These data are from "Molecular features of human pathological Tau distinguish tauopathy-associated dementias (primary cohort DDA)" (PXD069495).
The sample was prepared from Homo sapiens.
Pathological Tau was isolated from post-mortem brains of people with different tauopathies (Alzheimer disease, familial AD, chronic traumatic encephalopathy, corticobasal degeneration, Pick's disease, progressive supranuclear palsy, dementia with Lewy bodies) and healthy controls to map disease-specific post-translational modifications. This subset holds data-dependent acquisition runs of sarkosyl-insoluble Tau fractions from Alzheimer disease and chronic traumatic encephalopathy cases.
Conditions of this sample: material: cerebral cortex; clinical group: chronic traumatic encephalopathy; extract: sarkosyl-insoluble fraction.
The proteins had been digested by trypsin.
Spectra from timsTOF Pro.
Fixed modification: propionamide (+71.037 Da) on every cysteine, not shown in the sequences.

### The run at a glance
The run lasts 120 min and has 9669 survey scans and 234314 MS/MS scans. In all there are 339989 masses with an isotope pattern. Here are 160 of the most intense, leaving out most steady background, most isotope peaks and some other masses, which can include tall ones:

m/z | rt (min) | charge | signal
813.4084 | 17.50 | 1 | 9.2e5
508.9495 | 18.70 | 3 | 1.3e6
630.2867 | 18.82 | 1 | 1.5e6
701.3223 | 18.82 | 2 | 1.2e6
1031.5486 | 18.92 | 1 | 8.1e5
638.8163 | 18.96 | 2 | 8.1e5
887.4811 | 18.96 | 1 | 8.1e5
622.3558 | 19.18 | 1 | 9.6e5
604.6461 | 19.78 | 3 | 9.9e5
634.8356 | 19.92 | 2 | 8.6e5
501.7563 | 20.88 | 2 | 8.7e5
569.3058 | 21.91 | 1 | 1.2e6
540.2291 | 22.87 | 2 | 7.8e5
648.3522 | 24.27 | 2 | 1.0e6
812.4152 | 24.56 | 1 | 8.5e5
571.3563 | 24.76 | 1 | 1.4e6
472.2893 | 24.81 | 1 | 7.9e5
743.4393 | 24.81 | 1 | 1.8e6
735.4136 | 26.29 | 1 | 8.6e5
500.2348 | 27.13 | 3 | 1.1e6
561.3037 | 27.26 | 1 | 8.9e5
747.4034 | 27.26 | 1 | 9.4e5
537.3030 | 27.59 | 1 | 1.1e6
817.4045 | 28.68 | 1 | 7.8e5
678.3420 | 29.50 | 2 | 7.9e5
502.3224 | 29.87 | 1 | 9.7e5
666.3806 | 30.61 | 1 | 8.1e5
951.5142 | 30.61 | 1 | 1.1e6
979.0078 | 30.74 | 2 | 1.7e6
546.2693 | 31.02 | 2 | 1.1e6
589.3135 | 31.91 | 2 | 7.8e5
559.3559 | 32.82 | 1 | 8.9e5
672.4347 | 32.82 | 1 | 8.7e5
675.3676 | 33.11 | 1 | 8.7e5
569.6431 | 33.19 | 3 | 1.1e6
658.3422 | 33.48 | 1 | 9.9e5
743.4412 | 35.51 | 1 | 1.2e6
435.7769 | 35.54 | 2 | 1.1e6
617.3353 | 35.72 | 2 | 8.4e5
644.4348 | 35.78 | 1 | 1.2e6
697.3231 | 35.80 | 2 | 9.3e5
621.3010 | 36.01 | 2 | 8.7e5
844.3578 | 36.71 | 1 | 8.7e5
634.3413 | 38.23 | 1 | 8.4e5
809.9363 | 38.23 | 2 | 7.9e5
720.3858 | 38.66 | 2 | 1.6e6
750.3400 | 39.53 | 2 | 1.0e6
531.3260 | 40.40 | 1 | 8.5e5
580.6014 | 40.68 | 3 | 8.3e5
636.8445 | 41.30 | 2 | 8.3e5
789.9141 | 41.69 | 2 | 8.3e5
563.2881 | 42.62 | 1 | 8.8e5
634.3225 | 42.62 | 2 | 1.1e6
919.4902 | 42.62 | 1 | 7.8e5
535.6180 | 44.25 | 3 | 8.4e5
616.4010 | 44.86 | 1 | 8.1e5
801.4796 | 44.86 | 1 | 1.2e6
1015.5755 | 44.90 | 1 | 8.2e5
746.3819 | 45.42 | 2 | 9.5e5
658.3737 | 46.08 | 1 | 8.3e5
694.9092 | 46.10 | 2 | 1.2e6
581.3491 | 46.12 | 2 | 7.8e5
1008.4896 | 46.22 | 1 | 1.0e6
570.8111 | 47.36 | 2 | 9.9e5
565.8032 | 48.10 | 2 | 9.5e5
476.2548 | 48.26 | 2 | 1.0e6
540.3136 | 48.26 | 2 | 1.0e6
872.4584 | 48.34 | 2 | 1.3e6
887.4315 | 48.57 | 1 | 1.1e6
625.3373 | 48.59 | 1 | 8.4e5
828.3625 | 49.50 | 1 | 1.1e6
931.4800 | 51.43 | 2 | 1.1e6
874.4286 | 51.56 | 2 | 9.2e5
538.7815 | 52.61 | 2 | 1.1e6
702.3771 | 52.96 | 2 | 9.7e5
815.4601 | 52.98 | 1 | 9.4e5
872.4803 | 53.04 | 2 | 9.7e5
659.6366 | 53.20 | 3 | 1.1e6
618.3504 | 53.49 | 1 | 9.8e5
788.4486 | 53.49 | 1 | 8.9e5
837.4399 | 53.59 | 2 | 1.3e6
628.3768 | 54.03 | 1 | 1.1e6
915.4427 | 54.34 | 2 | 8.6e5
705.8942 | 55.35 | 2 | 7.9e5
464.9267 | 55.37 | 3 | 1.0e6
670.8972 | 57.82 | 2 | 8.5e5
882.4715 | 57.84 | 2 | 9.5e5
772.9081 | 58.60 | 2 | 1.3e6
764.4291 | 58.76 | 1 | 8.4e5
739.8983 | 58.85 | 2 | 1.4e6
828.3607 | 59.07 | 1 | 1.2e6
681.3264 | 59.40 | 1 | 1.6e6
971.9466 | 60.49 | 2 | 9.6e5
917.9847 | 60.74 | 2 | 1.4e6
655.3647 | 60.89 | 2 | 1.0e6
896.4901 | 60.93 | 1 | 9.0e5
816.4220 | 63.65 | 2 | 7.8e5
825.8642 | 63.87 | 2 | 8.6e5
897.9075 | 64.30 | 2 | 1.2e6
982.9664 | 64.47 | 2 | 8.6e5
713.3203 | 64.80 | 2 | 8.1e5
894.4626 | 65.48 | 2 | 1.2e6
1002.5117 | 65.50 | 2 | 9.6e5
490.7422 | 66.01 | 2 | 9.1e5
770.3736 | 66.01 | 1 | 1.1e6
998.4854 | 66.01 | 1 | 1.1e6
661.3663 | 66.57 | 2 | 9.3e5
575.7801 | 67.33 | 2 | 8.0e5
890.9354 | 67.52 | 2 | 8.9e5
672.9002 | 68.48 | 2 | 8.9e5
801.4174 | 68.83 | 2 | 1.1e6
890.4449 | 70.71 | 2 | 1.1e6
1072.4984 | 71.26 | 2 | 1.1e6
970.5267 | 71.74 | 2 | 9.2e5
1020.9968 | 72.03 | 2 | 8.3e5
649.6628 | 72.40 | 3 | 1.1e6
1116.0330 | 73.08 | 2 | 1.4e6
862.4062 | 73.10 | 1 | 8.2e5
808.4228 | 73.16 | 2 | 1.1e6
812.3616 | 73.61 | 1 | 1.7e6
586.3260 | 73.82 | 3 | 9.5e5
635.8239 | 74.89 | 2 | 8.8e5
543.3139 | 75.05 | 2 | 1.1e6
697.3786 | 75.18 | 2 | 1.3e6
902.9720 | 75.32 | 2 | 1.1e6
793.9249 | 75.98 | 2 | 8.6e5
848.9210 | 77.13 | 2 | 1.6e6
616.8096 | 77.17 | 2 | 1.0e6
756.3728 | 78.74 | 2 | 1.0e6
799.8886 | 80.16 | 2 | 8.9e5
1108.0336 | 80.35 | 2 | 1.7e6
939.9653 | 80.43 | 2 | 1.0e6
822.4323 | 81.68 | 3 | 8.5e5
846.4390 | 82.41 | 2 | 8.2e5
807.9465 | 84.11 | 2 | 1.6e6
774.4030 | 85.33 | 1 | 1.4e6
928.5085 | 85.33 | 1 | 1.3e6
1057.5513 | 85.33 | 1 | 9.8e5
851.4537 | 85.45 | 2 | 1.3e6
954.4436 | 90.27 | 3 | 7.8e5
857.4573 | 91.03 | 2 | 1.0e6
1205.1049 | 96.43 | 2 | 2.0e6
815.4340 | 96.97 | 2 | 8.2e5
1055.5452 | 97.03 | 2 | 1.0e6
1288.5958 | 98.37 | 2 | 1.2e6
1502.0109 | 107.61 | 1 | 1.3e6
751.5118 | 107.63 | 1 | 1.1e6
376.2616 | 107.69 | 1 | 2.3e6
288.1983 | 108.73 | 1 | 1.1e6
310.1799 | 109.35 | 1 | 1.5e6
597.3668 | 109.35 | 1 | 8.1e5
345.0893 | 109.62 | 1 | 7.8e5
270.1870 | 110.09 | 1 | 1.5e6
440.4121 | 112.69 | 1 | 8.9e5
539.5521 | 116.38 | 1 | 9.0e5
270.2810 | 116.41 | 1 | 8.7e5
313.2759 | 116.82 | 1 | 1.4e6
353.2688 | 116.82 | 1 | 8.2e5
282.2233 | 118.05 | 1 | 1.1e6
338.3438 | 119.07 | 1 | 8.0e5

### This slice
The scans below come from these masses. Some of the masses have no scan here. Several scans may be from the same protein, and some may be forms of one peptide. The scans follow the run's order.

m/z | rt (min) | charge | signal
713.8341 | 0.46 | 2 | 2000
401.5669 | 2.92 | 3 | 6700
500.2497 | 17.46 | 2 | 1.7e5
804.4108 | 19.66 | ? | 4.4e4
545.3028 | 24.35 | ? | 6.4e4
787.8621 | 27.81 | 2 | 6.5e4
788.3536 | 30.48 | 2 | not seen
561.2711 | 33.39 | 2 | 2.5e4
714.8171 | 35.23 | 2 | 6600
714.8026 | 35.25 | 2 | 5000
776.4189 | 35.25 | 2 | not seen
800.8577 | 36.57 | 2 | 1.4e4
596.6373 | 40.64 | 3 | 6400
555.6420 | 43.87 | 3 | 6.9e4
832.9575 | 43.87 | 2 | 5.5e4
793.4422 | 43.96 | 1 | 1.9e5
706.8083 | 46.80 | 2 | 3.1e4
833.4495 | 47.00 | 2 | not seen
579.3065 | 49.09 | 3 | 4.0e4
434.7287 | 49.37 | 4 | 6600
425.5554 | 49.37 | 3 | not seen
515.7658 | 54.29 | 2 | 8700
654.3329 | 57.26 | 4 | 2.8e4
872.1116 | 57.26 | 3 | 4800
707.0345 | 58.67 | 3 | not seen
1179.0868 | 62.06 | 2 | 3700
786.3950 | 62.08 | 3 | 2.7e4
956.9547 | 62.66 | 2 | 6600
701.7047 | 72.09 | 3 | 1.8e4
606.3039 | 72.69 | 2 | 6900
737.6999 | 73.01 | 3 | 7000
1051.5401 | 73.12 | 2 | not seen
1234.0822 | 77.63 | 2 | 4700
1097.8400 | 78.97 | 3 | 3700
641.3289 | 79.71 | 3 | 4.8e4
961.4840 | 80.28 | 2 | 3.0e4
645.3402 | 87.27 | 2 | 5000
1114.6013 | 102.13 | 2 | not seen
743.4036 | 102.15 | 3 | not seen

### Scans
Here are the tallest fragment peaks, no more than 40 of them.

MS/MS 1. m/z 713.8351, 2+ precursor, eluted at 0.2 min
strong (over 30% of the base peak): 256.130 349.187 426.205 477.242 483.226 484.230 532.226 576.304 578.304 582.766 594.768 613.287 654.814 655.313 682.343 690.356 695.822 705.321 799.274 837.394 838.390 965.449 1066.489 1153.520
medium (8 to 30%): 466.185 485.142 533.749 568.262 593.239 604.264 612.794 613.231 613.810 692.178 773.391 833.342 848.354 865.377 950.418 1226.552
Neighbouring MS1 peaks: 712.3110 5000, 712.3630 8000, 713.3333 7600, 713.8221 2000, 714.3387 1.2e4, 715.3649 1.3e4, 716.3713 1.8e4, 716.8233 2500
Peak identities: y4 at 477.242; y6 at 690.356; y10 at 1153.520; y8 at 965.449; y9 at 1066.489; precursor-NH3^2 at 705.321; b3-H2O at 256.130; y7 at 837.394; y5 at 576.304; y3 at 349.187; y8^2 at 483.226; y11^2 at 612.794; y10-H2O^2 at 568.262; b9 at 950.418; y7-CH4SO at 773.391; y9^2 at 533.749; b8-H2O at 833.342; y11-NH3^2 at 604.264
Best hit: TTASTQM(+15.99)NVQSSR
Probability correct: 0.99
Source protein: Kinesin-like protein KIF21A (KIF21A, Q7Z4S6) (or a close relative)

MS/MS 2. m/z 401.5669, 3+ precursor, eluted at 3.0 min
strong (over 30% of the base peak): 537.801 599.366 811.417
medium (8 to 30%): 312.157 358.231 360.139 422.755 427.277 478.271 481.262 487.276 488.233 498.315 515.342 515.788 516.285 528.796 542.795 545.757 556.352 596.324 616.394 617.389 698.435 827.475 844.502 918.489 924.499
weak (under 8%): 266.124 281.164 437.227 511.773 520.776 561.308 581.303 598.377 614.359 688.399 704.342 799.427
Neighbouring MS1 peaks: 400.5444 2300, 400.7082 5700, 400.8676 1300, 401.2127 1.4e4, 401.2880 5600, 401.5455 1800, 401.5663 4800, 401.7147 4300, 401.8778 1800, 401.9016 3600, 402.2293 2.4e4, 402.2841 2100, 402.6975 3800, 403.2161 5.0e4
Peak identities: y9^2 at 537.801; y5-NH3 at 599.366; y8^2 at 487.276; y7^2 at 422.755; y4 at 515.342; y6-NH3 at 698.435; y4-NH3 at 498.315; y9-H2O^2 at 528.796; internal TEE at 360.139; y7-NH3 at 827.475; y7 at 844.502; y3-NH3 at 427.277; y8-H2O^2 at 478.271; y6^2 at 358.231; y5 at 616.394; b4 at 488.233; y5-H2O at 598.377
Best hit: KTEEVTALRR
Probability correct: 0.99
Source protein: Kinesin-like protein KIF21A (KIF21A, Q7Z4S6)

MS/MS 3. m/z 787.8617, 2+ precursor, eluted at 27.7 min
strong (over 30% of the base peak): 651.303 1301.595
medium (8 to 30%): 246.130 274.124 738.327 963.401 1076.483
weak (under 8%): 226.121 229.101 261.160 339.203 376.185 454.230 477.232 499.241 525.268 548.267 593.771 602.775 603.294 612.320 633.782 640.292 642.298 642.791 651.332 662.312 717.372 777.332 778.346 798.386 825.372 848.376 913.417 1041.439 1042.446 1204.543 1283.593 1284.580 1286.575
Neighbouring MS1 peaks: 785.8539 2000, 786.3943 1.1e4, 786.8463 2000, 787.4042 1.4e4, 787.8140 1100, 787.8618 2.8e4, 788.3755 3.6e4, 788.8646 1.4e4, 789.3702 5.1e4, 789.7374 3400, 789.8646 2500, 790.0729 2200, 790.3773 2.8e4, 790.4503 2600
Peak identities: y12^2 at 651.303; y12 at 1301.595; y9 at 963.401; b2 at 274.124; y10 at 1076.483; y13^2 at 738.327; a2 at 246.130; y12-NH3^2 at 642.791; y8 at 848.376; internal PQID at 454.230; y6 at 662.312; b5 at 612.320; internal PQI at 339.203; y7 at 777.332; internal PQIDAD at 640.292; y11 at 1204.543; y4 at 477.232; internal PQIDA at 525.268; y5 at 548.267; y3 at 376.185; y11^2 at 602.775; y11-H2O^2 at 593.771; internal PQ at 226.121; y2 at 261.160; y12-NH3 at 1284.580; y12-H2O^2 at 642.298; b7 at 798.386; y12-H2O at 1283.593; b4 at 499.241; b8 at 913.417
Best hit: VCPQIDADNATDNK
Probability correct: 0.99
Source protein: Kinesin-like protein KIF21A (KIF21A, Q7Z4S6)

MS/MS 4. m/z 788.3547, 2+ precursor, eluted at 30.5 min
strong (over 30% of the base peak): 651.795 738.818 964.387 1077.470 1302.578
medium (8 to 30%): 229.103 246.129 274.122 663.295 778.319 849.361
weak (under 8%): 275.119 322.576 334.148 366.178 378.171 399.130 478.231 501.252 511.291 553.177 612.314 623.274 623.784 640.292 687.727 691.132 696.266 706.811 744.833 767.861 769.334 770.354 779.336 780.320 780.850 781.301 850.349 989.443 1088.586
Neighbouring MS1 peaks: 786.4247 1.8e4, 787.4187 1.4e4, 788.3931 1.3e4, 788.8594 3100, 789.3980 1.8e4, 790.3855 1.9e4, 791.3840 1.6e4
Against scan 3, the neutral mass is about 0.99 Da heavier. Shared peaks include scan 3's b2 and b5. Moved by the same mass: scan 3's y6 to 663.295, y7 to 778.319, y8 to 849.361, y9 to 964.387, y10 to 1077.470.
Peak identities: y12^2 at 651.795; y12 at 1302.578; y10 at 1077.470; y13^2 at 738.818; y9 at 964.387; y8 at 849.361; b2 at 274.122; a2 at 246.129; y7 at 778.319; y6 at 663.295; internal PQIDAD at 640.292; b5 at 612.314
Best hit: VCPQIDADNATDN(+0.98)K
Probability correct: 0.55
Alternative assignments: VCPQIDADN(+0.98)ATDNK - 0.40
The doubt is over which residue is modified.
Source protein: Kinesin-like protein KIF21A (KIF21A, Q7Z4S6)

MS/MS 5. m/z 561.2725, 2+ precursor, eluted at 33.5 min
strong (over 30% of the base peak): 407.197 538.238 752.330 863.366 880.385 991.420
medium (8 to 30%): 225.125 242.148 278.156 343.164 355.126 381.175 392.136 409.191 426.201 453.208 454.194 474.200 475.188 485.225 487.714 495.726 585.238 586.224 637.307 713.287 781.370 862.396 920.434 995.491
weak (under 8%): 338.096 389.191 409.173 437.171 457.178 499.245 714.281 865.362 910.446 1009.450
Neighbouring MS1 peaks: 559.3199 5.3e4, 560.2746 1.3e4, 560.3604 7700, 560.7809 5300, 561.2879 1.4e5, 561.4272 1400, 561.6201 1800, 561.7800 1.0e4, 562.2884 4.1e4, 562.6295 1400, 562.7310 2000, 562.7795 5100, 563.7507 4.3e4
Peak identities: y7 at 880.385; y4 at 538.238; y7-NH3 at 863.366; y8-NH3 at 991.420; y6 at 752.330; y3 at 407.197; y7-H2O at 862.396; y5 at 637.307; y8-H2O^2 at 495.726; internal QDV at 343.164; internal DVME at 475.188; y2 at 278.156; b2-NH3 at 225.125; internal QDVM at 474.200; b2 at 242.148; y3-H2O at 389.191
Best hit: LQQDVMEMK
Probability correct: 0.99
Source protein: Kinesin-like protein KIF21A (KIF21A, Q7Z4S6)

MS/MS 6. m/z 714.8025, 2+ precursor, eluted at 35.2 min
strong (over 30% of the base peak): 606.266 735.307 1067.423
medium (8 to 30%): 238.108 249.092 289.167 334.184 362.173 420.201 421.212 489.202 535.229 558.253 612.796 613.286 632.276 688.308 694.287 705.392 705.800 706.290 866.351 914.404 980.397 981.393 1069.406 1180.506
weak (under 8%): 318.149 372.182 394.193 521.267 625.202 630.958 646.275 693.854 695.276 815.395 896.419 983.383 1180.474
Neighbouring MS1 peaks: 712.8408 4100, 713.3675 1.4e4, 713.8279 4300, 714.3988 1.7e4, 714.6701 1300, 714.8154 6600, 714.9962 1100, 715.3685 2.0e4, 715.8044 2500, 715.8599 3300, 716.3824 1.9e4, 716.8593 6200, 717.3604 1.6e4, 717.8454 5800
Peak identities: y9 at 1067.423; y6 at 735.307; y5 at 606.266; precursor-NH3^2 at 706.290; y4 at 535.229; y7 at 866.351; y10 at 1180.506; y11-H2O^2 at 632.276; b6 at 694.287; y3 at 420.201; y8 at 980.397; b3 at 362.173; b2 at 249.092; a3 at 334.184; precursor-H2O^2 at 705.800; y2 at 289.167
Best hit: M(+15.99)TISNMEADMNR
Probability correct: 0.99
Source protein: Kinesin-like protein KIF21A (KIF21A, Q7Z4S6)

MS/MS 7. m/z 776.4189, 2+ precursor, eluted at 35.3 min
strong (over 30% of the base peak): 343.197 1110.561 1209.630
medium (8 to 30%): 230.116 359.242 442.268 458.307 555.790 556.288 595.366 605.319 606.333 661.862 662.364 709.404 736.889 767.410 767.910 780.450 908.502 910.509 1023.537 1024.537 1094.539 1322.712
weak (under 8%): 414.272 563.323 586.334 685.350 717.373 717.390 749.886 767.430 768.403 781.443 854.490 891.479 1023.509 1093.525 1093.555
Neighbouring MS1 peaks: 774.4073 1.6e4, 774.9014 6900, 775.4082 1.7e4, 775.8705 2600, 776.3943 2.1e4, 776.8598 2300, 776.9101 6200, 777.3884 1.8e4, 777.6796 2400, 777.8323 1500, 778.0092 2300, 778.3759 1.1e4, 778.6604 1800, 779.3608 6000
Peak identities: y10 at 1110.561; b3 at 343.197; y11 at 1209.630; y12 at 1322.712; y3 at 359.242; y12^2+i at 662.364; y5 at 595.366; b2 at 230.116; y4 at 458.307; y6 at 709.404; y9+i at 1024.537; b4 at 442.268; y7 at 780.450; precursor-NH3^2 at 767.910; y10^2+i at 556.288; y9 at 1023.537; y8 at 908.502; y10^2 at 555.790; y12^2 at 661.862; b10 at 1094.539; precursor-H2O^2 at 767.410; y11^2 at 605.319; a4 at 414.272; y13-NH3^2 at 717.373; y8-NH3 at 891.479; y10-NH3 at 1093.525
Best hit: TQLVSDQANHVLAR
Probability correct: 0.99
Source protein: Kinesin-like protein KIF21A (KIF21A, Q7Z4S6)

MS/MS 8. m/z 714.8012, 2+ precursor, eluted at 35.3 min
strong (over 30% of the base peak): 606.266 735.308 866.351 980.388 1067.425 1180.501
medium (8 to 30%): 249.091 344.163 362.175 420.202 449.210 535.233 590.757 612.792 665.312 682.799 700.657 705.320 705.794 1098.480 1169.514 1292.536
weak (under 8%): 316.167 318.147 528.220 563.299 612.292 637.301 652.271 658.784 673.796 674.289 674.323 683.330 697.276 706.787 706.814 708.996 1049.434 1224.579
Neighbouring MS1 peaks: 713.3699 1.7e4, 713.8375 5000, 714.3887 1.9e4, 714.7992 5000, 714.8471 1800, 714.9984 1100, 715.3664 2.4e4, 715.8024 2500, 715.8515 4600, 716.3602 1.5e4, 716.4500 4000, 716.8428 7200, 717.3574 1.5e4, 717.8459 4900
The same precursor as scan 6 and at about the same time. The peaks in common include that scan's y3, y4, y5, y6, y7, y8, y9 and y10.
Peak identities: y9 at 1067.425; y6 at 735.308; y7 at 866.351; y10 at 1180.501; y5 at 606.266; y8 at 980.388; y4 at 535.233; y3 at 420.202; b3 at 362.175; b3-H2O at 344.163; b4 at 449.210; precursor-H2O^2 at 705.794; b2 at 249.091; y10^2 at 590.757; precursor-CH4SO^2 at 682.799
Best hit: M(+15.99)TISNMEADMNR
Probability correct: 0.99
Source protein: Kinesin-like protein KIF21A (KIF21A, Q7Z4S6)

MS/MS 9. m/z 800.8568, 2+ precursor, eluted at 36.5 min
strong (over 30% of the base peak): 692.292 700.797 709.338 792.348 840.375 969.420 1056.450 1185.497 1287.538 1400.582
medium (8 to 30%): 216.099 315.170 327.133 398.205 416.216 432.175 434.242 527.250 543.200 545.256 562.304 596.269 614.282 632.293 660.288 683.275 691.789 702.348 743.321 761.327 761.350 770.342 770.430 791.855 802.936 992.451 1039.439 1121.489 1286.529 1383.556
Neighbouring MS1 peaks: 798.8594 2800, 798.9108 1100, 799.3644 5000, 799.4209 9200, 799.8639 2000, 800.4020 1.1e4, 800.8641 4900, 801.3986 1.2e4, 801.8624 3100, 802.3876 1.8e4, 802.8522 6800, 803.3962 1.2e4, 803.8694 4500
Peak identities: y8 at 1056.450; y6 at 840.375; y11-NH3^2 at 692.292; y5 at 709.338; y11 at 1400.582; y9 at 1185.497; precursor-NH3^2 at 792.348; y7 at 969.420; y10+i at 1287.538; y11^2 at 700.797; b5-H2O at 527.250; y3 at 434.242; b7-H2O at 743.321; y10 at 1286.529; precursor-H2O^2 at 791.855; y11-H2O^2 at 691.789; b5 at 545.256; y4 at 562.304; y8-CH4SO at 992.451; b3 at 315.170; b4 at 416.216; y8-NH3 at 1039.439; internal NT at 216.099; b4-H2O at 398.205; b7 at 761.327; y11-NH3 at 1383.556; internal NTES at 432.175; y9-CH4SO at 1121.489; b6-H2O at 614.282; b6 at 632.293
Best hit: TVNTESEMM(+15.99)QCLK
Probability correct: 0.98
Source protein: Kinesin-like protein KIF21A (KIF21A, Q7Z4S6)

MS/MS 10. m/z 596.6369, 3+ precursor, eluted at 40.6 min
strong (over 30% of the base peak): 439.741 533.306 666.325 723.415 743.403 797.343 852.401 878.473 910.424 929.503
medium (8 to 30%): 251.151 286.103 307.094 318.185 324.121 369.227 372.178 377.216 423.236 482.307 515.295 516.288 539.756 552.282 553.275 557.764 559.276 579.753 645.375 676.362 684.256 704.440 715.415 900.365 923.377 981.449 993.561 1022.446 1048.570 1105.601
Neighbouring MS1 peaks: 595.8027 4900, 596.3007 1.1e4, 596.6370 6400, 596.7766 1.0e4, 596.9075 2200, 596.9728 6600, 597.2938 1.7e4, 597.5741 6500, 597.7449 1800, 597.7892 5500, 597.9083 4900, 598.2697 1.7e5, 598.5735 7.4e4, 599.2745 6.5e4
Peak identities: no ion series assigned
Best hit: unassigned

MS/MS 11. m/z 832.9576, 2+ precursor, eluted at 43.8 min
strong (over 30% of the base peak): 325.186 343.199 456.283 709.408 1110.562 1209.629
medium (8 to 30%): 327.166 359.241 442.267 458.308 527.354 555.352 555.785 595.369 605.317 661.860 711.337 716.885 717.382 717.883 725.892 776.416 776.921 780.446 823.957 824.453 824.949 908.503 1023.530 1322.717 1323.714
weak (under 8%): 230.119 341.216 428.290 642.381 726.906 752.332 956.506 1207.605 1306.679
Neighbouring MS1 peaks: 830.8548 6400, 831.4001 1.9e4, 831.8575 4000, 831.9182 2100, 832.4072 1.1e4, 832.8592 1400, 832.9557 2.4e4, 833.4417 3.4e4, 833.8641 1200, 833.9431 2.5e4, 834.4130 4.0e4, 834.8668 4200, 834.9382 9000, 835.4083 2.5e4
Relative to scan 7, this peptide measures about 113.08 Da heavier. Shared peaks include that scan's y8, y9, y10, y10^2, y11, y11^2, y12 and y12^2. Shifted by that mass: scan 7's b2 to 343.199 (b3 here), b3 to 456.283 (b4 here), b4 to 555.352 (b5 here), b10 to 1207.605 (b11 here).
Peak identities: y10 at 1110.562; b4 at 456.283; b3 at 343.199; y6 at 709.408; b3-H2O at 325.186; y11 at 1209.629; y13^2 at 725.892; y14^2+i at 776.921; y8 at 908.503; y7 at 780.446; y3 at 359.241; y14^2 at 776.416; b5 at 555.352; y9 at 1023.530; internal TQLV at 442.267; y12^2 at 661.860; precursor-NH3^2+i at 824.949; precursor-NH3^2 at 824.453; y12+i at 1323.714; y4 at 458.308; precursor-H2O^2 at 823.957; y13-NH3^2 at 717.382; y5 at 595.369; y12 at 1322.717; a5 at 527.354; y11^2 at 605.317; y10^2 at 555.785; y13-H2O^2 at 716.885; b12 at 1306.679; b6 at 642.381; b11 at 1207.605; internal QLV at 341.216; b9 at 956.506
Best hit: ITQLVSDQANHVLAR
Probability correct: 0.99
Source protein: Kinesin-like protein KIF21A (KIF21A, Q7Z4S6)

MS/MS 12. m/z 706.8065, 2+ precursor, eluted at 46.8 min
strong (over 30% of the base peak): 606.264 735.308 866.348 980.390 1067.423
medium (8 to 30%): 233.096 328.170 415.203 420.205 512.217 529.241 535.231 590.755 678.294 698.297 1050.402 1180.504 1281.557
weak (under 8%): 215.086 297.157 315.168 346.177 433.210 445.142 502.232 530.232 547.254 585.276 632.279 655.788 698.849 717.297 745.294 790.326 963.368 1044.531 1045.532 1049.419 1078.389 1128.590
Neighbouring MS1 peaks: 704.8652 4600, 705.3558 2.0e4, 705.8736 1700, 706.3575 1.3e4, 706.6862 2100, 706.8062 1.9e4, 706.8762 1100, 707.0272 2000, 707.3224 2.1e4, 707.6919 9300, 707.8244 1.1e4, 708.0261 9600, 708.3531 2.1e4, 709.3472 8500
Relative to scan 8, this peptide measures about 15.99 Da lighter. The peaks in common include that scan's y4, y5, y6, y7, y8, y9, y10 and y10^2. Shifted by that mass: scan 8's b2 to 233.096, b3 to 346.177, b4 to 433.210.
Peak identities: y6 at 735.308; y9 at 1067.423; y7 at 866.348; y8 at 980.390; y5 at 606.264; y10 at 1180.504; y4 at 535.231; y3 at 420.205; b3-H2O at 328.170; y9-NH3 at 1050.402; y10^2 at 590.755; y11 at 1281.557; b5-H2O at 529.241; b2 at 233.096; precursor-NH3^2 at 698.297; b4-H2O at 415.203; b6 at 678.294; y6-H2O at 717.297; b3 at 346.177; internal ISN-H2O at 297.157; y9-H2O at 1049.419; b5 at 547.254; b4 at 433.210; y8-NH3 at 963.368; b5-NH3 at 530.232; b2-H2O at 215.086; y11-H2O^2 at 632.279; internal ISN at 315.168
Best hit: MTISNMEADMNR
Probability correct: 0.99
Source protein: Kinesin-like protein KIF21A (KIF21A, Q7Z4S6)

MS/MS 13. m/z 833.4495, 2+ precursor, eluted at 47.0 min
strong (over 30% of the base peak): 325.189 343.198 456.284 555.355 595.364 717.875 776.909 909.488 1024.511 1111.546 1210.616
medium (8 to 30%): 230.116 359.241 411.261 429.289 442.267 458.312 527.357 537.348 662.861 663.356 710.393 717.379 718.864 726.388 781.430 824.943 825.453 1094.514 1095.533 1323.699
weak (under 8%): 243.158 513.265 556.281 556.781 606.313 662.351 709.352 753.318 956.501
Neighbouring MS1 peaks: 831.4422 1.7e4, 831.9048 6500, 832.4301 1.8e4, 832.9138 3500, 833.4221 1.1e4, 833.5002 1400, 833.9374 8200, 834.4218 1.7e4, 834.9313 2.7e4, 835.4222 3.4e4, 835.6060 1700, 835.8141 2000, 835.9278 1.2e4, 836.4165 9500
Compared with scan 11, this peptide measures about 0.98 Da heavier. Recurring here: that scan's b3, b4, b5, b9, y3, y4 and y5. Moved by the same mass: that scan's y6 to 710.393, y7 to 781.430, y8 to 909.488, y9 to 1024.511, y10 to 1111.546.
Peak identities: y10 at 1111.546; y11 at 1210.616; b4 at 456.284; y5 at 595.364; y8 at 909.488; b3 at 343.198; y9 at 1024.511; b3-H2O at 325.189; y13-NH3^2 at 717.875; y14^2 at 776.909; b5 at 555.355; y7 at 781.430; y6 at 710.393; y13^2 at 726.388; y12 at 1323.699; y3 at 359.241; y13-H2O^2 at 717.379; internal TQLV at 442.267; y4 at 458.312; a5 at 527.357; b5-H2O at 537.348; precursor-NH3^2 at 824.943; y10-NH3 at 1094.514; b9 at 956.501; y10^2+i at 556.781; y12^2 at 662.351; y10^2 at 556.281
Best hit: ITQLVSDQAN(+0.98)HVLAR
Probability correct: 0.99
Source protein: Kinesin-like protein KIF21A (KIF21A, Q7Z4S6)

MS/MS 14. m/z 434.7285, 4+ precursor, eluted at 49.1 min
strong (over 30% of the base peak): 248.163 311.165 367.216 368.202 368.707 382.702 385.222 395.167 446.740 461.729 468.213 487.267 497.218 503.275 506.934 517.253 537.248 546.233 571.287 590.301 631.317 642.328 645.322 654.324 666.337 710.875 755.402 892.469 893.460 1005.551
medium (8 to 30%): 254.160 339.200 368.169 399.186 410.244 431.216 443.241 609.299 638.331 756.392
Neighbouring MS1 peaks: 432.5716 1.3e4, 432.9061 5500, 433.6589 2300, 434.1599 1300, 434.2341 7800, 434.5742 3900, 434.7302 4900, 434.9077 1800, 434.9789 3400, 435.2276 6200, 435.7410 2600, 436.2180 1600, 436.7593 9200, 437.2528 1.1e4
Peak identities: y7 at 755.402; y6 at 642.328; y10^2 at 590.301; y5 at 571.287; y11-H2O^2 at 645.322; y8^2 at 446.740; y3-H2O at 367.216; y2 at 248.163; y3-NH3 at 368.202; y9^2 at 503.275; y11^2 at 654.324; y3 at 385.222; y12^2 at 710.875; internal AEGH at 395.167; y9 at 1005.551; y8 at 892.469
Best hit: AFPLQCIHIAEGHTK
Probability correct: 0.99
Source protein: Kinesin-like protein KIF21A (KIF21A, Q7Z4S6)

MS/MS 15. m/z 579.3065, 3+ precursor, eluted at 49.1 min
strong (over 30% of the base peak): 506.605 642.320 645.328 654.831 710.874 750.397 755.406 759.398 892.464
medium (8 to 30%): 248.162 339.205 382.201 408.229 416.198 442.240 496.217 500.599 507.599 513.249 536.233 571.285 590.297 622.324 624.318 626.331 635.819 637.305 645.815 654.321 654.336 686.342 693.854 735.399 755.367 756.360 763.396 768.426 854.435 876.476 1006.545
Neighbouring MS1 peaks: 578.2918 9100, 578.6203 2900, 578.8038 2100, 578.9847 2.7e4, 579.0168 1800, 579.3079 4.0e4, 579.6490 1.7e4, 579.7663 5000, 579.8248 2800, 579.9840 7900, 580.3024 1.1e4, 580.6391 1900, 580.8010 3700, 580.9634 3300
The same neutral mass as scan 14, in a different charge state and at about the same time. Shared peaks include that scan's y2, y5, y6, y7, y8, y10^2, y11^2 and y12^2.
Peak identities: y13^2 at 759.398; y13^3 at 506.605; y6 at 642.320; y12^2 at 710.874; y11-H2O^2 at 645.328; y13-H2O^2 at 750.397; y7 at 755.406; y8 at 892.464; y11-NH3^2 at 645.815; y11^2 at 654.336; internal PLQC at 513.249; internal PLQ at 339.205; internal PLQCIH at 763.396; internal PLQCI at 626.331; y4 at 442.240; internal LQC at 416.198; y10^2 at 590.297; y5 at 571.285; y2 at 248.162; y6-H2O at 624.318
Best hit: AFPLQCIHIAEGHTK
Probability correct: 0.99
Source protein: Kinesin-like protein KIF21A (KIF21A, Q7Z4S6)

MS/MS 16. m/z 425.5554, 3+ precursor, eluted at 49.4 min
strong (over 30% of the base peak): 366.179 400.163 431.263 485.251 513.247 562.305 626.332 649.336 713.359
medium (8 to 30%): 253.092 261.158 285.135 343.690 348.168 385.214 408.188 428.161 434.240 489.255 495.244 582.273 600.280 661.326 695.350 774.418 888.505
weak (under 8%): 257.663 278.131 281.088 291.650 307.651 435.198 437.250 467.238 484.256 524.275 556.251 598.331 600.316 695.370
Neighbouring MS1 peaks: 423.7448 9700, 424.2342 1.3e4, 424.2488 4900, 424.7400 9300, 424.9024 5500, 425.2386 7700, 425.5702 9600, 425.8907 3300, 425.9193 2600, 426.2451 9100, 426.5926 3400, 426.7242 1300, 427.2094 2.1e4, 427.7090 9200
Peak identities: y4 at 431.263; b3 at 366.179; a4 at 485.251; b4 at 513.247; b6 at 713.359; y6 at 649.336; y5 at 562.305; b5 at 626.332; internal DHF at 400.163; b6-H2O at 695.350; internal DH at 253.092; y2 at 261.158; b3-H2O at 348.168; internal HF at 285.135
Best hit: LDHFLSMGINK
Probability correct: 0.99
Source protein: Kinesin-like protein KIF21A (KIF21A, Q7Z4S6)

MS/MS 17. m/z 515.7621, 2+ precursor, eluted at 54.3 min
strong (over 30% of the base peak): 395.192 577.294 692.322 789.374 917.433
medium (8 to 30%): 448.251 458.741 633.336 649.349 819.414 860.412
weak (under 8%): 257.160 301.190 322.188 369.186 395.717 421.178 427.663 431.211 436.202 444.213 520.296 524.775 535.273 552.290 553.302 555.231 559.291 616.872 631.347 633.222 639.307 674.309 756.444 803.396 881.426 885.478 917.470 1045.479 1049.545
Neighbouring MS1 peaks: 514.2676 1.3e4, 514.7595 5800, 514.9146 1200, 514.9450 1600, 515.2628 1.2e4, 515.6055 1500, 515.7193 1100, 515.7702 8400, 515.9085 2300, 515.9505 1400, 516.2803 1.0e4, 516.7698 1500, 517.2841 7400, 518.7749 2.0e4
Peak identities: y7 at 789.374; y6 at 692.322; y7^2 at 395.192; y9 at 917.433; y5 at 577.294; y8 at 860.412; y4 at 448.251; y2-NH3 at 257.160; y6-H2O at 674.309
Best hit: LGAPDESSVR
Probability correct: 0.99
Source protein: Kinesin-like protein KIF21A (KIF21A, Q7Z4S6)

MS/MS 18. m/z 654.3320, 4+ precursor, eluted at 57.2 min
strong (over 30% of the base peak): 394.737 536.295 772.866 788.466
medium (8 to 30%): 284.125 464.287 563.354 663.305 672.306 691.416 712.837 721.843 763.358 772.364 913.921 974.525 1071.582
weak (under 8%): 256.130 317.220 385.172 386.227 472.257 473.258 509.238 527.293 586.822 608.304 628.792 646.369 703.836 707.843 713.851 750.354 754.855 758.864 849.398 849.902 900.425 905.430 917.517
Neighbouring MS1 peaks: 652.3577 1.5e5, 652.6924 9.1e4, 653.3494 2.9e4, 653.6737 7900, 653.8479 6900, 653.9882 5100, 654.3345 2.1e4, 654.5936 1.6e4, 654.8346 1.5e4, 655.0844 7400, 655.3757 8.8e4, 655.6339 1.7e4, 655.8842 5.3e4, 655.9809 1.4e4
Peak identities: y7 at 788.466; y7^2 at 394.737; y10^2 at 536.295; b13^2+i at 772.866; b13^2 at 772.364; y10 at 1071.582; b13-H2O^2 at 763.358; b12^2 at 721.843; b11-H2O^2 at 663.305; y6 at 691.416; b12-H2O^2 at 712.837; b11^2 at 672.306; y4 at 464.287; b16^2 at 913.921; y5 at 563.354; internal PGE at 284.125; y9 at 974.525; internal TPG at 256.130; b15^2+i at 849.902; y3 at 317.220; y7-NH3^2 at 386.227; y8 at 917.517; b15^2 at 849.398; b10^2 at 628.792; internal TPGE at 385.172; internal PGEPQV at 608.304; y10-H2O^2 at 527.293; internal PQVF at 472.257; y11^2 at 586.822; internal PGEPQ at 509.238
Best hit: EKIEGCHICTSVTPGEPQVFLGK
Probability correct: 0.99
Source protein: Kinesin-like protein KIF21A (KIF21A, Q7Z4S6)

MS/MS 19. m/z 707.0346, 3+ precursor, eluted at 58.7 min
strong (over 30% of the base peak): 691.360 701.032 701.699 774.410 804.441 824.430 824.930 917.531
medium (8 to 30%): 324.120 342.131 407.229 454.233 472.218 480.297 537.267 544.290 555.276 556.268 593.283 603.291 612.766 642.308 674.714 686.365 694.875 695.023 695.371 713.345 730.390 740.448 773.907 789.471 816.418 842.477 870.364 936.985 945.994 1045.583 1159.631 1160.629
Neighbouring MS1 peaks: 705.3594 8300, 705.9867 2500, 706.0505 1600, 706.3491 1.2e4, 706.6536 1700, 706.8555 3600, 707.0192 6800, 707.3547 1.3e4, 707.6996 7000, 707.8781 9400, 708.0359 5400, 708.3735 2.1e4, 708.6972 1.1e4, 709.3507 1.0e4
Peak identities: y14^2+i at 824.930; y5 at 691.360; y6 at 804.441; y14^2 at 824.430; precursor-H2O^3 at 701.032; y7 at 917.531; y13^2+i at 774.410; b4-H2O at 454.233; y11^2+i at 695.371; y11^2 at 694.875; y3 at 407.229; y4 at 544.290; y13^2 at 773.907; b7-H2O at 713.345; b5-NH3 at 556.268; y12^2 at 730.390; y6-CH4SO at 740.448; y4-CH4SO at 480.297; y8 at 1045.583; b3-NH3 at 342.131; internal TQNQ at 472.218; b6-H2O at 642.308; y9+i at 1160.629; b5-H2O at 555.276; y9 at 1159.631; y16-NH3^2 at 936.985; y11-NH3^2 at 686.365
Best hit: QTEITSATQNQLLFHM(+15.99)LK
Probability correct: 0.99
Source protein: Kinesin-like protein KIF21A (KIF21A, Q7Z4S6)

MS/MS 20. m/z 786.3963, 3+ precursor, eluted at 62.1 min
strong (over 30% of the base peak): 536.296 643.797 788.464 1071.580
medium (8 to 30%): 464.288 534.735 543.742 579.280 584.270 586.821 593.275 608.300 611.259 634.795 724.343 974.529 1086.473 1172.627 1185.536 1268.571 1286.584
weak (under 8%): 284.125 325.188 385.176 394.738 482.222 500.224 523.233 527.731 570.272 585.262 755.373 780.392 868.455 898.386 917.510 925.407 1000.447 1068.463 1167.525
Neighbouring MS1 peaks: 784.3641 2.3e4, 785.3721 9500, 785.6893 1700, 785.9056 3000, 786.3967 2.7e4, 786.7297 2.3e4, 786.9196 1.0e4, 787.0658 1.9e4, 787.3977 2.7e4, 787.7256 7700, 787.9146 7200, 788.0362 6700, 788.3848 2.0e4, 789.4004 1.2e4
Relative to scan 18, this peptide measures about 257.13 Da lighter. The peaks in common include that scan's y4, y7, y7^2, y8, y9, y10, y10^2 and y11^2. Moved by the same mass, divided by the ion's charge: scan 18's b10^2 to 500.224 (b8^2 here), b11^2 to 543.742 (b9^2 here), b12^2 to 593.275 (b10^2 here), b13^2 to 643.797 (b11^2 here).
Peak identities: y10^2 at 536.296; y10 at 1071.580; y7 at 788.464; b11^2 at 643.797; b11 at 1286.584; y11^2 at 586.821; y9 at 974.529; y11 at 1172.627; b10 at 1185.536; b11-H2O^2 at 634.795; b9-H2O^2 at 534.735; y4 at 464.288; b9 at 1086.473; b9^2 at 543.742; b6 at 724.343; b10-H2O^2 at 584.270; internal PGEPQV at 608.300; b10^2 at 593.275; b11-H2O at 1268.571; b5 at 611.259; b10-H2O at 1167.525; b7 at 898.386; b9-H2O at 1068.463; precursor-H2O^3 at 780.392; internal PGE at 284.125; internal PQV at 325.188; b8^2 at 500.224; y7^2 at 394.738; y8 at 917.510
Best hit: IEGCHICTSVTPGEPQVFLGK
Probability correct: 0.99
Source protein: Kinesin-like protein KIF21A (KIF21A, Q7Z4S6)

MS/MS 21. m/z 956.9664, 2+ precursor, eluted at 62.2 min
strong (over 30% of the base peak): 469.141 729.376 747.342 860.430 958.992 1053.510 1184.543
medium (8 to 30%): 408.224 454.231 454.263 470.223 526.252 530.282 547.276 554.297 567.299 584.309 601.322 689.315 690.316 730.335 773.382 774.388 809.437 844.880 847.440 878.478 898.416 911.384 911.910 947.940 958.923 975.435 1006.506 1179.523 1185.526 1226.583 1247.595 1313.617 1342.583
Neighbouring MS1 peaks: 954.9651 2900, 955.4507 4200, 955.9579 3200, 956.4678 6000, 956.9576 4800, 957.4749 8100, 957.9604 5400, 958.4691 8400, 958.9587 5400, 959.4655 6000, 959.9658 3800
Peak identities: y9 at 1053.510; y10 at 1184.543; b7 at 729.376; b8 at 860.430; b6 at 601.322; y7 at 809.437; precursor-H2O^2 at 947.940; b5 at 530.282; b9 at 975.435
Best hit: IISESAQMN(+0.98)EFETLTAK
Probability correct: 0.80
Alternative assignments: anything else - 0.20
Source protein: Kinesin-like protein KIF21A (KIF21A, Q7Z4S6), if the peptide is right

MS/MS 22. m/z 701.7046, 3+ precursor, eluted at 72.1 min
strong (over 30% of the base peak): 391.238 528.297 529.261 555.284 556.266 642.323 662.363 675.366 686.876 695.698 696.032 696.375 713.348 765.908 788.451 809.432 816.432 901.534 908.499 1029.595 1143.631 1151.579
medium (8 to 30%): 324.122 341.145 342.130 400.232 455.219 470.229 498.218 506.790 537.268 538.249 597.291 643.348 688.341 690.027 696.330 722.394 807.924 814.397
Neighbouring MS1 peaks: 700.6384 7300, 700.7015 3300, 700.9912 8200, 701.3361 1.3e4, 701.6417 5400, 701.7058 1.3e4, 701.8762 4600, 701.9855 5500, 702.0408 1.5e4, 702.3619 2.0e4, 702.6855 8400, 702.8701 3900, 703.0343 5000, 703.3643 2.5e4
Relative to scan 19, the neutral mass is about 15.99 Da lighter. Shifted by that mass: that scan's y3 to 391.238, y4 to 528.297, y5 to 675.366, y6 to 788.451, y7 to 901.534.
Peak identities: y6 at 788.451; y14^2 at 816.432; y5 at 675.366; y7 at 901.534; precursor-NH3^3 at 696.032; y4 at 528.297; y13^2 at 765.908; y11^2 at 686.876; y9 at 1143.631; y3 at 391.238; precursor-H2O^3 at 695.698; b5-H2O at 555.284; y8 at 1029.595; b7-H2O at 713.348; b5-NH3 at 556.266; internal LFHM at 529.261; y12^2 at 722.394; b8-H2O at 814.397; y8-NH3^2 at 506.790; b3-H2O at 341.145; b4-NH3 at 455.219; y14-NH3^2 at 807.924; b3-NH3 at 342.130
Best hit: QTEITSATQNQLLFHMLK
Probability correct: 0.99
Source protein: Kinesin-like protein KIF21A (KIF21A, Q7Z4S6)

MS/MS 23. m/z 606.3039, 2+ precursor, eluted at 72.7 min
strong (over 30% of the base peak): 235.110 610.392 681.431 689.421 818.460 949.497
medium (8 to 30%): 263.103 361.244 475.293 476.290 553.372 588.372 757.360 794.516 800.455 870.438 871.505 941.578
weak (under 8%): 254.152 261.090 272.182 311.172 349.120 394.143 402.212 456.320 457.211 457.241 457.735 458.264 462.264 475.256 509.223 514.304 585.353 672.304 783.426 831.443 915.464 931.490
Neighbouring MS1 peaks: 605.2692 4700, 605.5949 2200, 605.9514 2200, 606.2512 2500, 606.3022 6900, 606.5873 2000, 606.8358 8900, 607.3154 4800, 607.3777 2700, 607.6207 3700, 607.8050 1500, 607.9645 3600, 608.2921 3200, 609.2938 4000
Peak identities: y7 at 818.460; y6 at 689.421; y8 at 949.497; a2 at 235.110; y5 at 588.372; y7-H2O at 800.455; y4 at 475.293; b2 at 263.103; y3 at 361.244; y8-H2O at 931.490; y4-NH3 at 458.264; b3 at 394.143; y8^2 at 475.256; internal ME at 261.090
Best hit: DFMETLNTLK
Probability correct: 0.99
Source protein: Kinesin-like protein KIF21A (KIF21A, Q7Z4S6) (or a close relative)

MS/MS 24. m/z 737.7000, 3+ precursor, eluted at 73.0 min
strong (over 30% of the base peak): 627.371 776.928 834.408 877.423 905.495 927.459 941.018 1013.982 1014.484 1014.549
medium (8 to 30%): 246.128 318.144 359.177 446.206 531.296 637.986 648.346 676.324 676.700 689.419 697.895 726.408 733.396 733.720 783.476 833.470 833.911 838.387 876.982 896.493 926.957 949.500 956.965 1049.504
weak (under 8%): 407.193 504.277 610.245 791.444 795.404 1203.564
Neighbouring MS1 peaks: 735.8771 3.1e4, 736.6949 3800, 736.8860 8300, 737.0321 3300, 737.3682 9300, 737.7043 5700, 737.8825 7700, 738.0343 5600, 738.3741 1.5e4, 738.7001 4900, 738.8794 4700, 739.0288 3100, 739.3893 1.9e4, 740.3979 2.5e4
Peak identities: y17^2+i at 1014.484; y15^2 at 877.423; y17^2 at 1013.982; y16^2+i at 927.459; y14^2+i at 834.408; y16^2 at 926.957; y18^2 at 1049.504; y17^3 at 676.324; y14^2 at 833.911; b3 at 359.177; y6 at 689.419; y8 at 949.500
Best hit: IACVSPSDRDFMETLNTLK
Probability correct: 0.90
Source protein: Kinesin-like protein KIF21A (KIF21A, Q7Z4S6) (or a close relative)

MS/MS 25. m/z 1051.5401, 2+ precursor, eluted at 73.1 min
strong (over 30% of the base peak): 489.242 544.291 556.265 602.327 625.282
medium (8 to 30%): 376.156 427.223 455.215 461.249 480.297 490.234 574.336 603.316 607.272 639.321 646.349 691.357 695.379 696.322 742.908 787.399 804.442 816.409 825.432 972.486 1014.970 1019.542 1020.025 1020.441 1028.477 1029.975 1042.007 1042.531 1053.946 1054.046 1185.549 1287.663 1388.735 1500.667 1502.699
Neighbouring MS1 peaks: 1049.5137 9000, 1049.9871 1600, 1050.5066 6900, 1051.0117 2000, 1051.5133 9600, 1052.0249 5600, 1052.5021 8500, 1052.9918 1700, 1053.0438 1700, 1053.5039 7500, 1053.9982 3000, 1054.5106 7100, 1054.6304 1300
Relative to scan 19, this peptide measures about 17.02 Da lighter. Recurring here: that scan's y4, y5 and y6.
Peak identities: b5 at 556.265; y4 at 544.291; b6-H2O at 625.282; y5 at 691.357; b4 at 455.215; b7-H2O at 696.322; y6 at 804.442; y11 at 1388.735; precursor-H2O^2 at 1042.531; y10 at 1287.663; b11 at 1185.549
Best hit: (-17.03)-QTEITSATQNQLLFHM(+15.99)LK
Probability correct: 0.90
Source protein: Kinesin-like protein KIF21A (KIF21A, Q7Z4S6)

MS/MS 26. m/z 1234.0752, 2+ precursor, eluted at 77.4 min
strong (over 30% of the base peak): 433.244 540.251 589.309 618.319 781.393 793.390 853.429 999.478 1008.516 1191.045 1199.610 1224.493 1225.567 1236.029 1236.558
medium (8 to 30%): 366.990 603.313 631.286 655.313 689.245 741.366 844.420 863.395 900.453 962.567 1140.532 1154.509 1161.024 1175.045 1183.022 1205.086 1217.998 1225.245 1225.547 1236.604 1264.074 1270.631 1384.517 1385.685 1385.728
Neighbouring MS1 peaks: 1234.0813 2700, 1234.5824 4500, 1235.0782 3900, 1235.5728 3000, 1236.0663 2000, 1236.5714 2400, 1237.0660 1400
Peak identities: y7 at 618.319; y8 at 781.393; y10 at 999.478; y5 at 433.244; precursor-NH3^2 at 1225.567; y12 at 1199.610; b7 at 863.395; y13 at 1270.631
Best hit: LIEGCFEGYNATVFAYGQTGAGK
Probability correct: 0.90
Source protein: Kinesin-like protein KIF21A (KIF21A, Q7Z4S6)

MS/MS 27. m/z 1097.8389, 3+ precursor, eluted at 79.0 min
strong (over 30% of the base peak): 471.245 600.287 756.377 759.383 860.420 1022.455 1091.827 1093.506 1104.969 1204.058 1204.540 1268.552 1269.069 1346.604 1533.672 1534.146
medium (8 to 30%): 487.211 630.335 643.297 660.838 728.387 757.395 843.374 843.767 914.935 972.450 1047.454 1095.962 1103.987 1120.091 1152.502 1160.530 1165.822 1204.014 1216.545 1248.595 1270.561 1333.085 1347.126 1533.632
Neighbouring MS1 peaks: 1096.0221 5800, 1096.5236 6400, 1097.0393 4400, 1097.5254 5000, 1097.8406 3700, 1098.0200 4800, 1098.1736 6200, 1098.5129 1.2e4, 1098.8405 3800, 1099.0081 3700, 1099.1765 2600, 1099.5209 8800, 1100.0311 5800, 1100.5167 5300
Peak identities: b7 at 756.377; b5 at 600.287; y7 at 860.420; y23^2 at 1346.604; precursor-H2O^3 at 1091.827; y21^2 at 1268.552; y20^2 at 1204.058; b18^2 at 1022.455; y6 at 759.383; b4 at 471.245; y18^2 at 1103.987; y19^2 at 1160.530; y5 at 630.335; b21^2 at 1216.545; b20^2 at 1152.502; b19^2 at 1095.962; b9 at 972.450; y10 at 1248.595; y15-H2O^2 at 914.935; a7 at 728.387
Best hit: IIDEEGVESINDMFHENAM(+15.99)LQTENNNLR
Probability correct: 0.90
Source protein: Kinesin-like protein KIF21A (KIF21A, Q7Z4S6)

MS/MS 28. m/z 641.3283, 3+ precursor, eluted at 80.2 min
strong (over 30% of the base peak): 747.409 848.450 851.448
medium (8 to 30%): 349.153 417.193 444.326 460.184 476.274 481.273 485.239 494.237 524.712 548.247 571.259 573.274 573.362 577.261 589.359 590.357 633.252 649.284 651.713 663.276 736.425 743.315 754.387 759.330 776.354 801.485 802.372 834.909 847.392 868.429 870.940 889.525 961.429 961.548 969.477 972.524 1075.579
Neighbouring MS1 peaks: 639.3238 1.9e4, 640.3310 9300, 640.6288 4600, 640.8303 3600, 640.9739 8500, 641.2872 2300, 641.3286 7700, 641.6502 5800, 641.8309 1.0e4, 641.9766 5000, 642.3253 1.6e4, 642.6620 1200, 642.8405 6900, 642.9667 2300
Peak identities: y7 at 848.450; y6 at 747.409; b8 at 847.392; b7 at 776.354; b9 at 961.429; y5 at 573.362; b5 at 548.247; b6 at 663.276; y8 at 961.548; y9 at 1075.579; y4 at 444.326; b3 at 349.153; b4-NH3 at 460.184; b7-NH3 at 759.330; y8^2 at 481.273
Best hit: ANYQADLANITCEIAIK
Probability correct: 0.99
Source protein: Kinesin-like protein KIF21A (KIF21A, Q7Z4S6)
Further peaks fit a co-eluting peptide: LNEHFLNTTDFLDTIK (3+), giving y4 at 476.274; b4 at 494.237; y5 at 589.359; y6 at 736.425; b6 at 754.387; y7 at 851.448; b7 at 868.429; b8 at 969.477

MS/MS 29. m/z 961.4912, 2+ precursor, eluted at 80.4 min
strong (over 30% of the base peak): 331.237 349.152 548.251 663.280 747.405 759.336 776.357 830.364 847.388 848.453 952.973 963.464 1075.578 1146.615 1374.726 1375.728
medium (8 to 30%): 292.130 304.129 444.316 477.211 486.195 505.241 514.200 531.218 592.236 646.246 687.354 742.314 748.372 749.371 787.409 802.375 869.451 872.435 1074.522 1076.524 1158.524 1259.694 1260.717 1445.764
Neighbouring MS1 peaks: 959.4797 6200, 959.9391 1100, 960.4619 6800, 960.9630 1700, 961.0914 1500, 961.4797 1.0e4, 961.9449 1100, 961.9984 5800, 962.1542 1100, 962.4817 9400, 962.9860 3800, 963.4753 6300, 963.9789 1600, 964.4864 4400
Same neutral mass as scan 28, at another charge and at about the same time. Recurring here: scan 28's b5, b6, b7, b8, y4, y6, y7 and y9.
Peak identities: y7 at 848.453; b5 at 548.251; y10 at 1146.615; y9 at 1075.578; y3 at 331.237; b7 at 776.357; y6 at 747.405; b6 at 663.280; y12 at 1374.726; y12+i at 1375.728; b8-NH3 at 830.364; precursor-NH3^2 at 952.973; b8 at 847.388; b3 at 349.152; b7-NH3 at 759.336; y13 at 1445.764; internal YQ at 292.130; b10 at 1074.522; b4 at 477.211; b5-NH3 at 531.218; y14^2 at 787.409; y11 at 1259.694; y4 at 444.316; b11-NH3 at 1158.524; b6-NH3 at 646.246
Best hit: ANYQADLANITCEIAIK
Probability correct: 0.99
Source protein: Kinesin-like protein KIF21A (KIF21A, Q7Z4S6)

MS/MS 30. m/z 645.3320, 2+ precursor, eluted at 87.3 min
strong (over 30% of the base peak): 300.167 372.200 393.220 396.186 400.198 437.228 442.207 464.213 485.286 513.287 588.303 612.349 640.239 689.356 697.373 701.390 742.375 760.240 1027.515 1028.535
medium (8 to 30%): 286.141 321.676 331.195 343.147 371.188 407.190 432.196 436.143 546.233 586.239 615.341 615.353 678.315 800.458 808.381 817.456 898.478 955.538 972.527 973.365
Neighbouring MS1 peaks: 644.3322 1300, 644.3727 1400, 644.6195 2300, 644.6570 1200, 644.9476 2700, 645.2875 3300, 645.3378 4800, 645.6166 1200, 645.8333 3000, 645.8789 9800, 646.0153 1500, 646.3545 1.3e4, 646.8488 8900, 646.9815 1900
Peak identities: b4 at 513.287; b5 at 612.349; b9 at 1027.515; b3 at 400.198; a4 at 485.286; a3 at 372.200; y6 at 678.315; b8 at 898.478
Best hit: VWNLVTGQEIM
Probability correct: 0.99
Source protein: Kinesin-like protein KIF21A (KIF21A, Q7Z4S6)

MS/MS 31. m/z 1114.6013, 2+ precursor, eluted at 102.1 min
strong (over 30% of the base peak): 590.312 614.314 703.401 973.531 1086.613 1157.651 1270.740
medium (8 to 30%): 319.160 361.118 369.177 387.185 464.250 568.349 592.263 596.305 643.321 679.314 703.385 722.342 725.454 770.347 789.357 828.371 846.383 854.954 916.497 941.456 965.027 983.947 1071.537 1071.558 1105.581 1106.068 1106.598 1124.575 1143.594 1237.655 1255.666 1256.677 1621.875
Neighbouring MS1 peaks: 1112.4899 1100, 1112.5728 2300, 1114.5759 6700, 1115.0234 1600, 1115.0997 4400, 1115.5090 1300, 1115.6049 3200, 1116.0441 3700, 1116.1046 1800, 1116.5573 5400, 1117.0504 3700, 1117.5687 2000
Peak identities: y10 at 973.531; y11 at 1086.613; y12 at 1157.651; b6 at 614.314; y6 at 590.312; y7 at 703.401; y13 at 1270.740; b9-NH3 at 941.456; y3 at 319.160; b4-H2O at 369.177; b4 at 387.185; b6-H2O at 596.305; y19^2 at 965.027; b10 at 1071.558; b12-H2O at 1237.655; b12 at 1255.666; precursor-H2O^2 at 1105.581; b7-H2O at 770.347; y9 at 916.497; b8-NH3 at 828.371; b16-NH3 at 1621.875; b11-H2O at 1124.575; precursor-NH3^2 at 1106.068
Best hit: EGISINCGLLALGNVISALGDK
Probability correct: 0.99
Source protein: Kinesin-like protein KIF21A (KIF21A, Q7Z4S6)

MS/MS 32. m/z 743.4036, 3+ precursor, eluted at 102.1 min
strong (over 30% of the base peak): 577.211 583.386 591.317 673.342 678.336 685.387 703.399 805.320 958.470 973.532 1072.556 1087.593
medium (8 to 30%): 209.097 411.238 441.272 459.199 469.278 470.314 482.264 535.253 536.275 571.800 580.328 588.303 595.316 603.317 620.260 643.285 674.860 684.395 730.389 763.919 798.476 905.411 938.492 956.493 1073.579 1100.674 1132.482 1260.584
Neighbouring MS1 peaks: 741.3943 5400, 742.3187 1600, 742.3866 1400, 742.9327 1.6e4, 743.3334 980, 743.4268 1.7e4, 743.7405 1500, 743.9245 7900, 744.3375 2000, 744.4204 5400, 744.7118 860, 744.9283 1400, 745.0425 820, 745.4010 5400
Peak identities: y7 at 703.399; y10 at 973.532; y7-H2O at 685.387; b9 at 958.470; y10-NH3 at 956.493; b5-H2O at 482.264; internal INCG at 459.199
Best hit: EGISINCGLLALGNVISALGDK
Probability correct: 0.60
Alternative assignments: anything else - 0.40
Source protein: Kinesin-like protein KIF21A (KIF21A, Q7Z4S6), if the peptide is right

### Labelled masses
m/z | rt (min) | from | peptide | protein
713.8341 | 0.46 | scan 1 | TTASTQM(+15.99)NVQSSR | KIF21A (or a close relative)
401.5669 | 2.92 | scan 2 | KTEEVTALRR | KIF21A
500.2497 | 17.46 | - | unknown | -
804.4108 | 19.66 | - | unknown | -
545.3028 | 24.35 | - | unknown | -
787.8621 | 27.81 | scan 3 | VCPQIDADNATDNK | KIF21A
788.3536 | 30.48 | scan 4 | VCPQIDADNATDN(+0.98)K (site uncertain) | KIF21A
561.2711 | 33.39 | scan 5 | LQQDVMEMK | KIF21A
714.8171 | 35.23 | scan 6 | M(+15.99)TISNMEADMNR | KIF21A
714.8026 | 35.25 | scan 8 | M(+15.99)TISNMEADMNR | KIF21A
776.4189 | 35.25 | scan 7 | TQLVSDQANHVLAR | KIF21A
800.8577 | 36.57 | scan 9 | TVNTESEMM(+15.99)QCLK | KIF21A
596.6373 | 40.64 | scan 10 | unknown | -
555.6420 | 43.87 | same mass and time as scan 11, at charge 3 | ITQLVSDQANHVLAR | KIF21A
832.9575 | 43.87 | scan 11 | ITQLVSDQANHVLAR | KIF21A
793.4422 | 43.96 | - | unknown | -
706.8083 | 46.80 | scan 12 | MTISNMEADMNR | KIF21A
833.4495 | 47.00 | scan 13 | ITQLVSDQAN(+0.98)HVLAR | KIF21A
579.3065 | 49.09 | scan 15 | AFPLQCIHIAEGHTK | KIF21A
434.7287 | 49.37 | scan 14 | AFPLQCIHIAEGHTK | KIF21A
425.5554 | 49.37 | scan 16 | LDHFLSMGINK | KIF21A
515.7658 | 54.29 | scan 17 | LGAPDESSVR | KIF21A
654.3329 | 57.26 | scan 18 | EKIEGCHICTSVTPGEPQVFLGK | KIF21A
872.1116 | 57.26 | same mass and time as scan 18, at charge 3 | EKIEGCHICTSVTPGEPQVFLGK | KIF21A
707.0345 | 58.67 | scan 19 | QTEITSATQNQLLFHM(+15.99)LK | KIF21A
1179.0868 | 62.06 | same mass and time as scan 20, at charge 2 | IEGCHICTSVTPGEPQVFLGK | KIF21A
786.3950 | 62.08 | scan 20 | IEGCHICTSVTPGEPQVFLGK | KIF21A
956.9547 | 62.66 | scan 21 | IISESAQMN(+0.98)EFETLTAK (uncertain) | KIF21A, if the peptide is right
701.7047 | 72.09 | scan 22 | QTEITSATQNQLLFHMLK | KIF21A
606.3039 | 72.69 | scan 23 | DFMETLNTLK | KIF21A (or a close relative)
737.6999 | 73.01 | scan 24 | IACVSPSDRDFMETLNTLK | KIF21A (or a close relative)
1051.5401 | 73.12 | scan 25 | (-17.03)-QTEITSATQNQLLFHM(+15.99)LK | KIF21A
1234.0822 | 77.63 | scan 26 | LIEGCFEGYNATVFAYGQTGAGK | KIF21A
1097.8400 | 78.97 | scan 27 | IIDEEGVESINDMFHENAM(+15.99)LQTENNNLR | KIF21A
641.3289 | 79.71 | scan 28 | ANYQADLANITCEIAIK | KIF21A
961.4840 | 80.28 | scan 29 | ANYQADLANITCEIAIK | KIF21A
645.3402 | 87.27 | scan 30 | VWNLVTGQEIM | KIF21A
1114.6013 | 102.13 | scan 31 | EGISINCGLLALGNVISALGDK | KIF21A
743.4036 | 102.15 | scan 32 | EGISINCGLLALGNVISALGDK (uncertain) | KIF21A, if the peptide is right

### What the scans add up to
- Scans 1, 2, 3, 4, 5, 6, 7, 8, 9, 11, 12, 13, 14, 15, 16, 17, 18, 19, 20, 22, 23, 24, 25, 26, 27, 28, 29, 30 and 31: 21 peptides of Kinesin-like protein KIF21A (KIF21A, Q7Z4S6). These scans cover residues 2-11, 23-45, 72-94, 194-206, 213-225, 239-252, 293-314, 345-363, 409-436, 453-467, 641-657, 759-767, 826-835, 938-949, 1041-1051, 1071-1088, 1334-1348 and 1371-1381 of its 1674 residues. 3 of the peptides could also come from a close relative. Scans 21 and 32 may belong here too.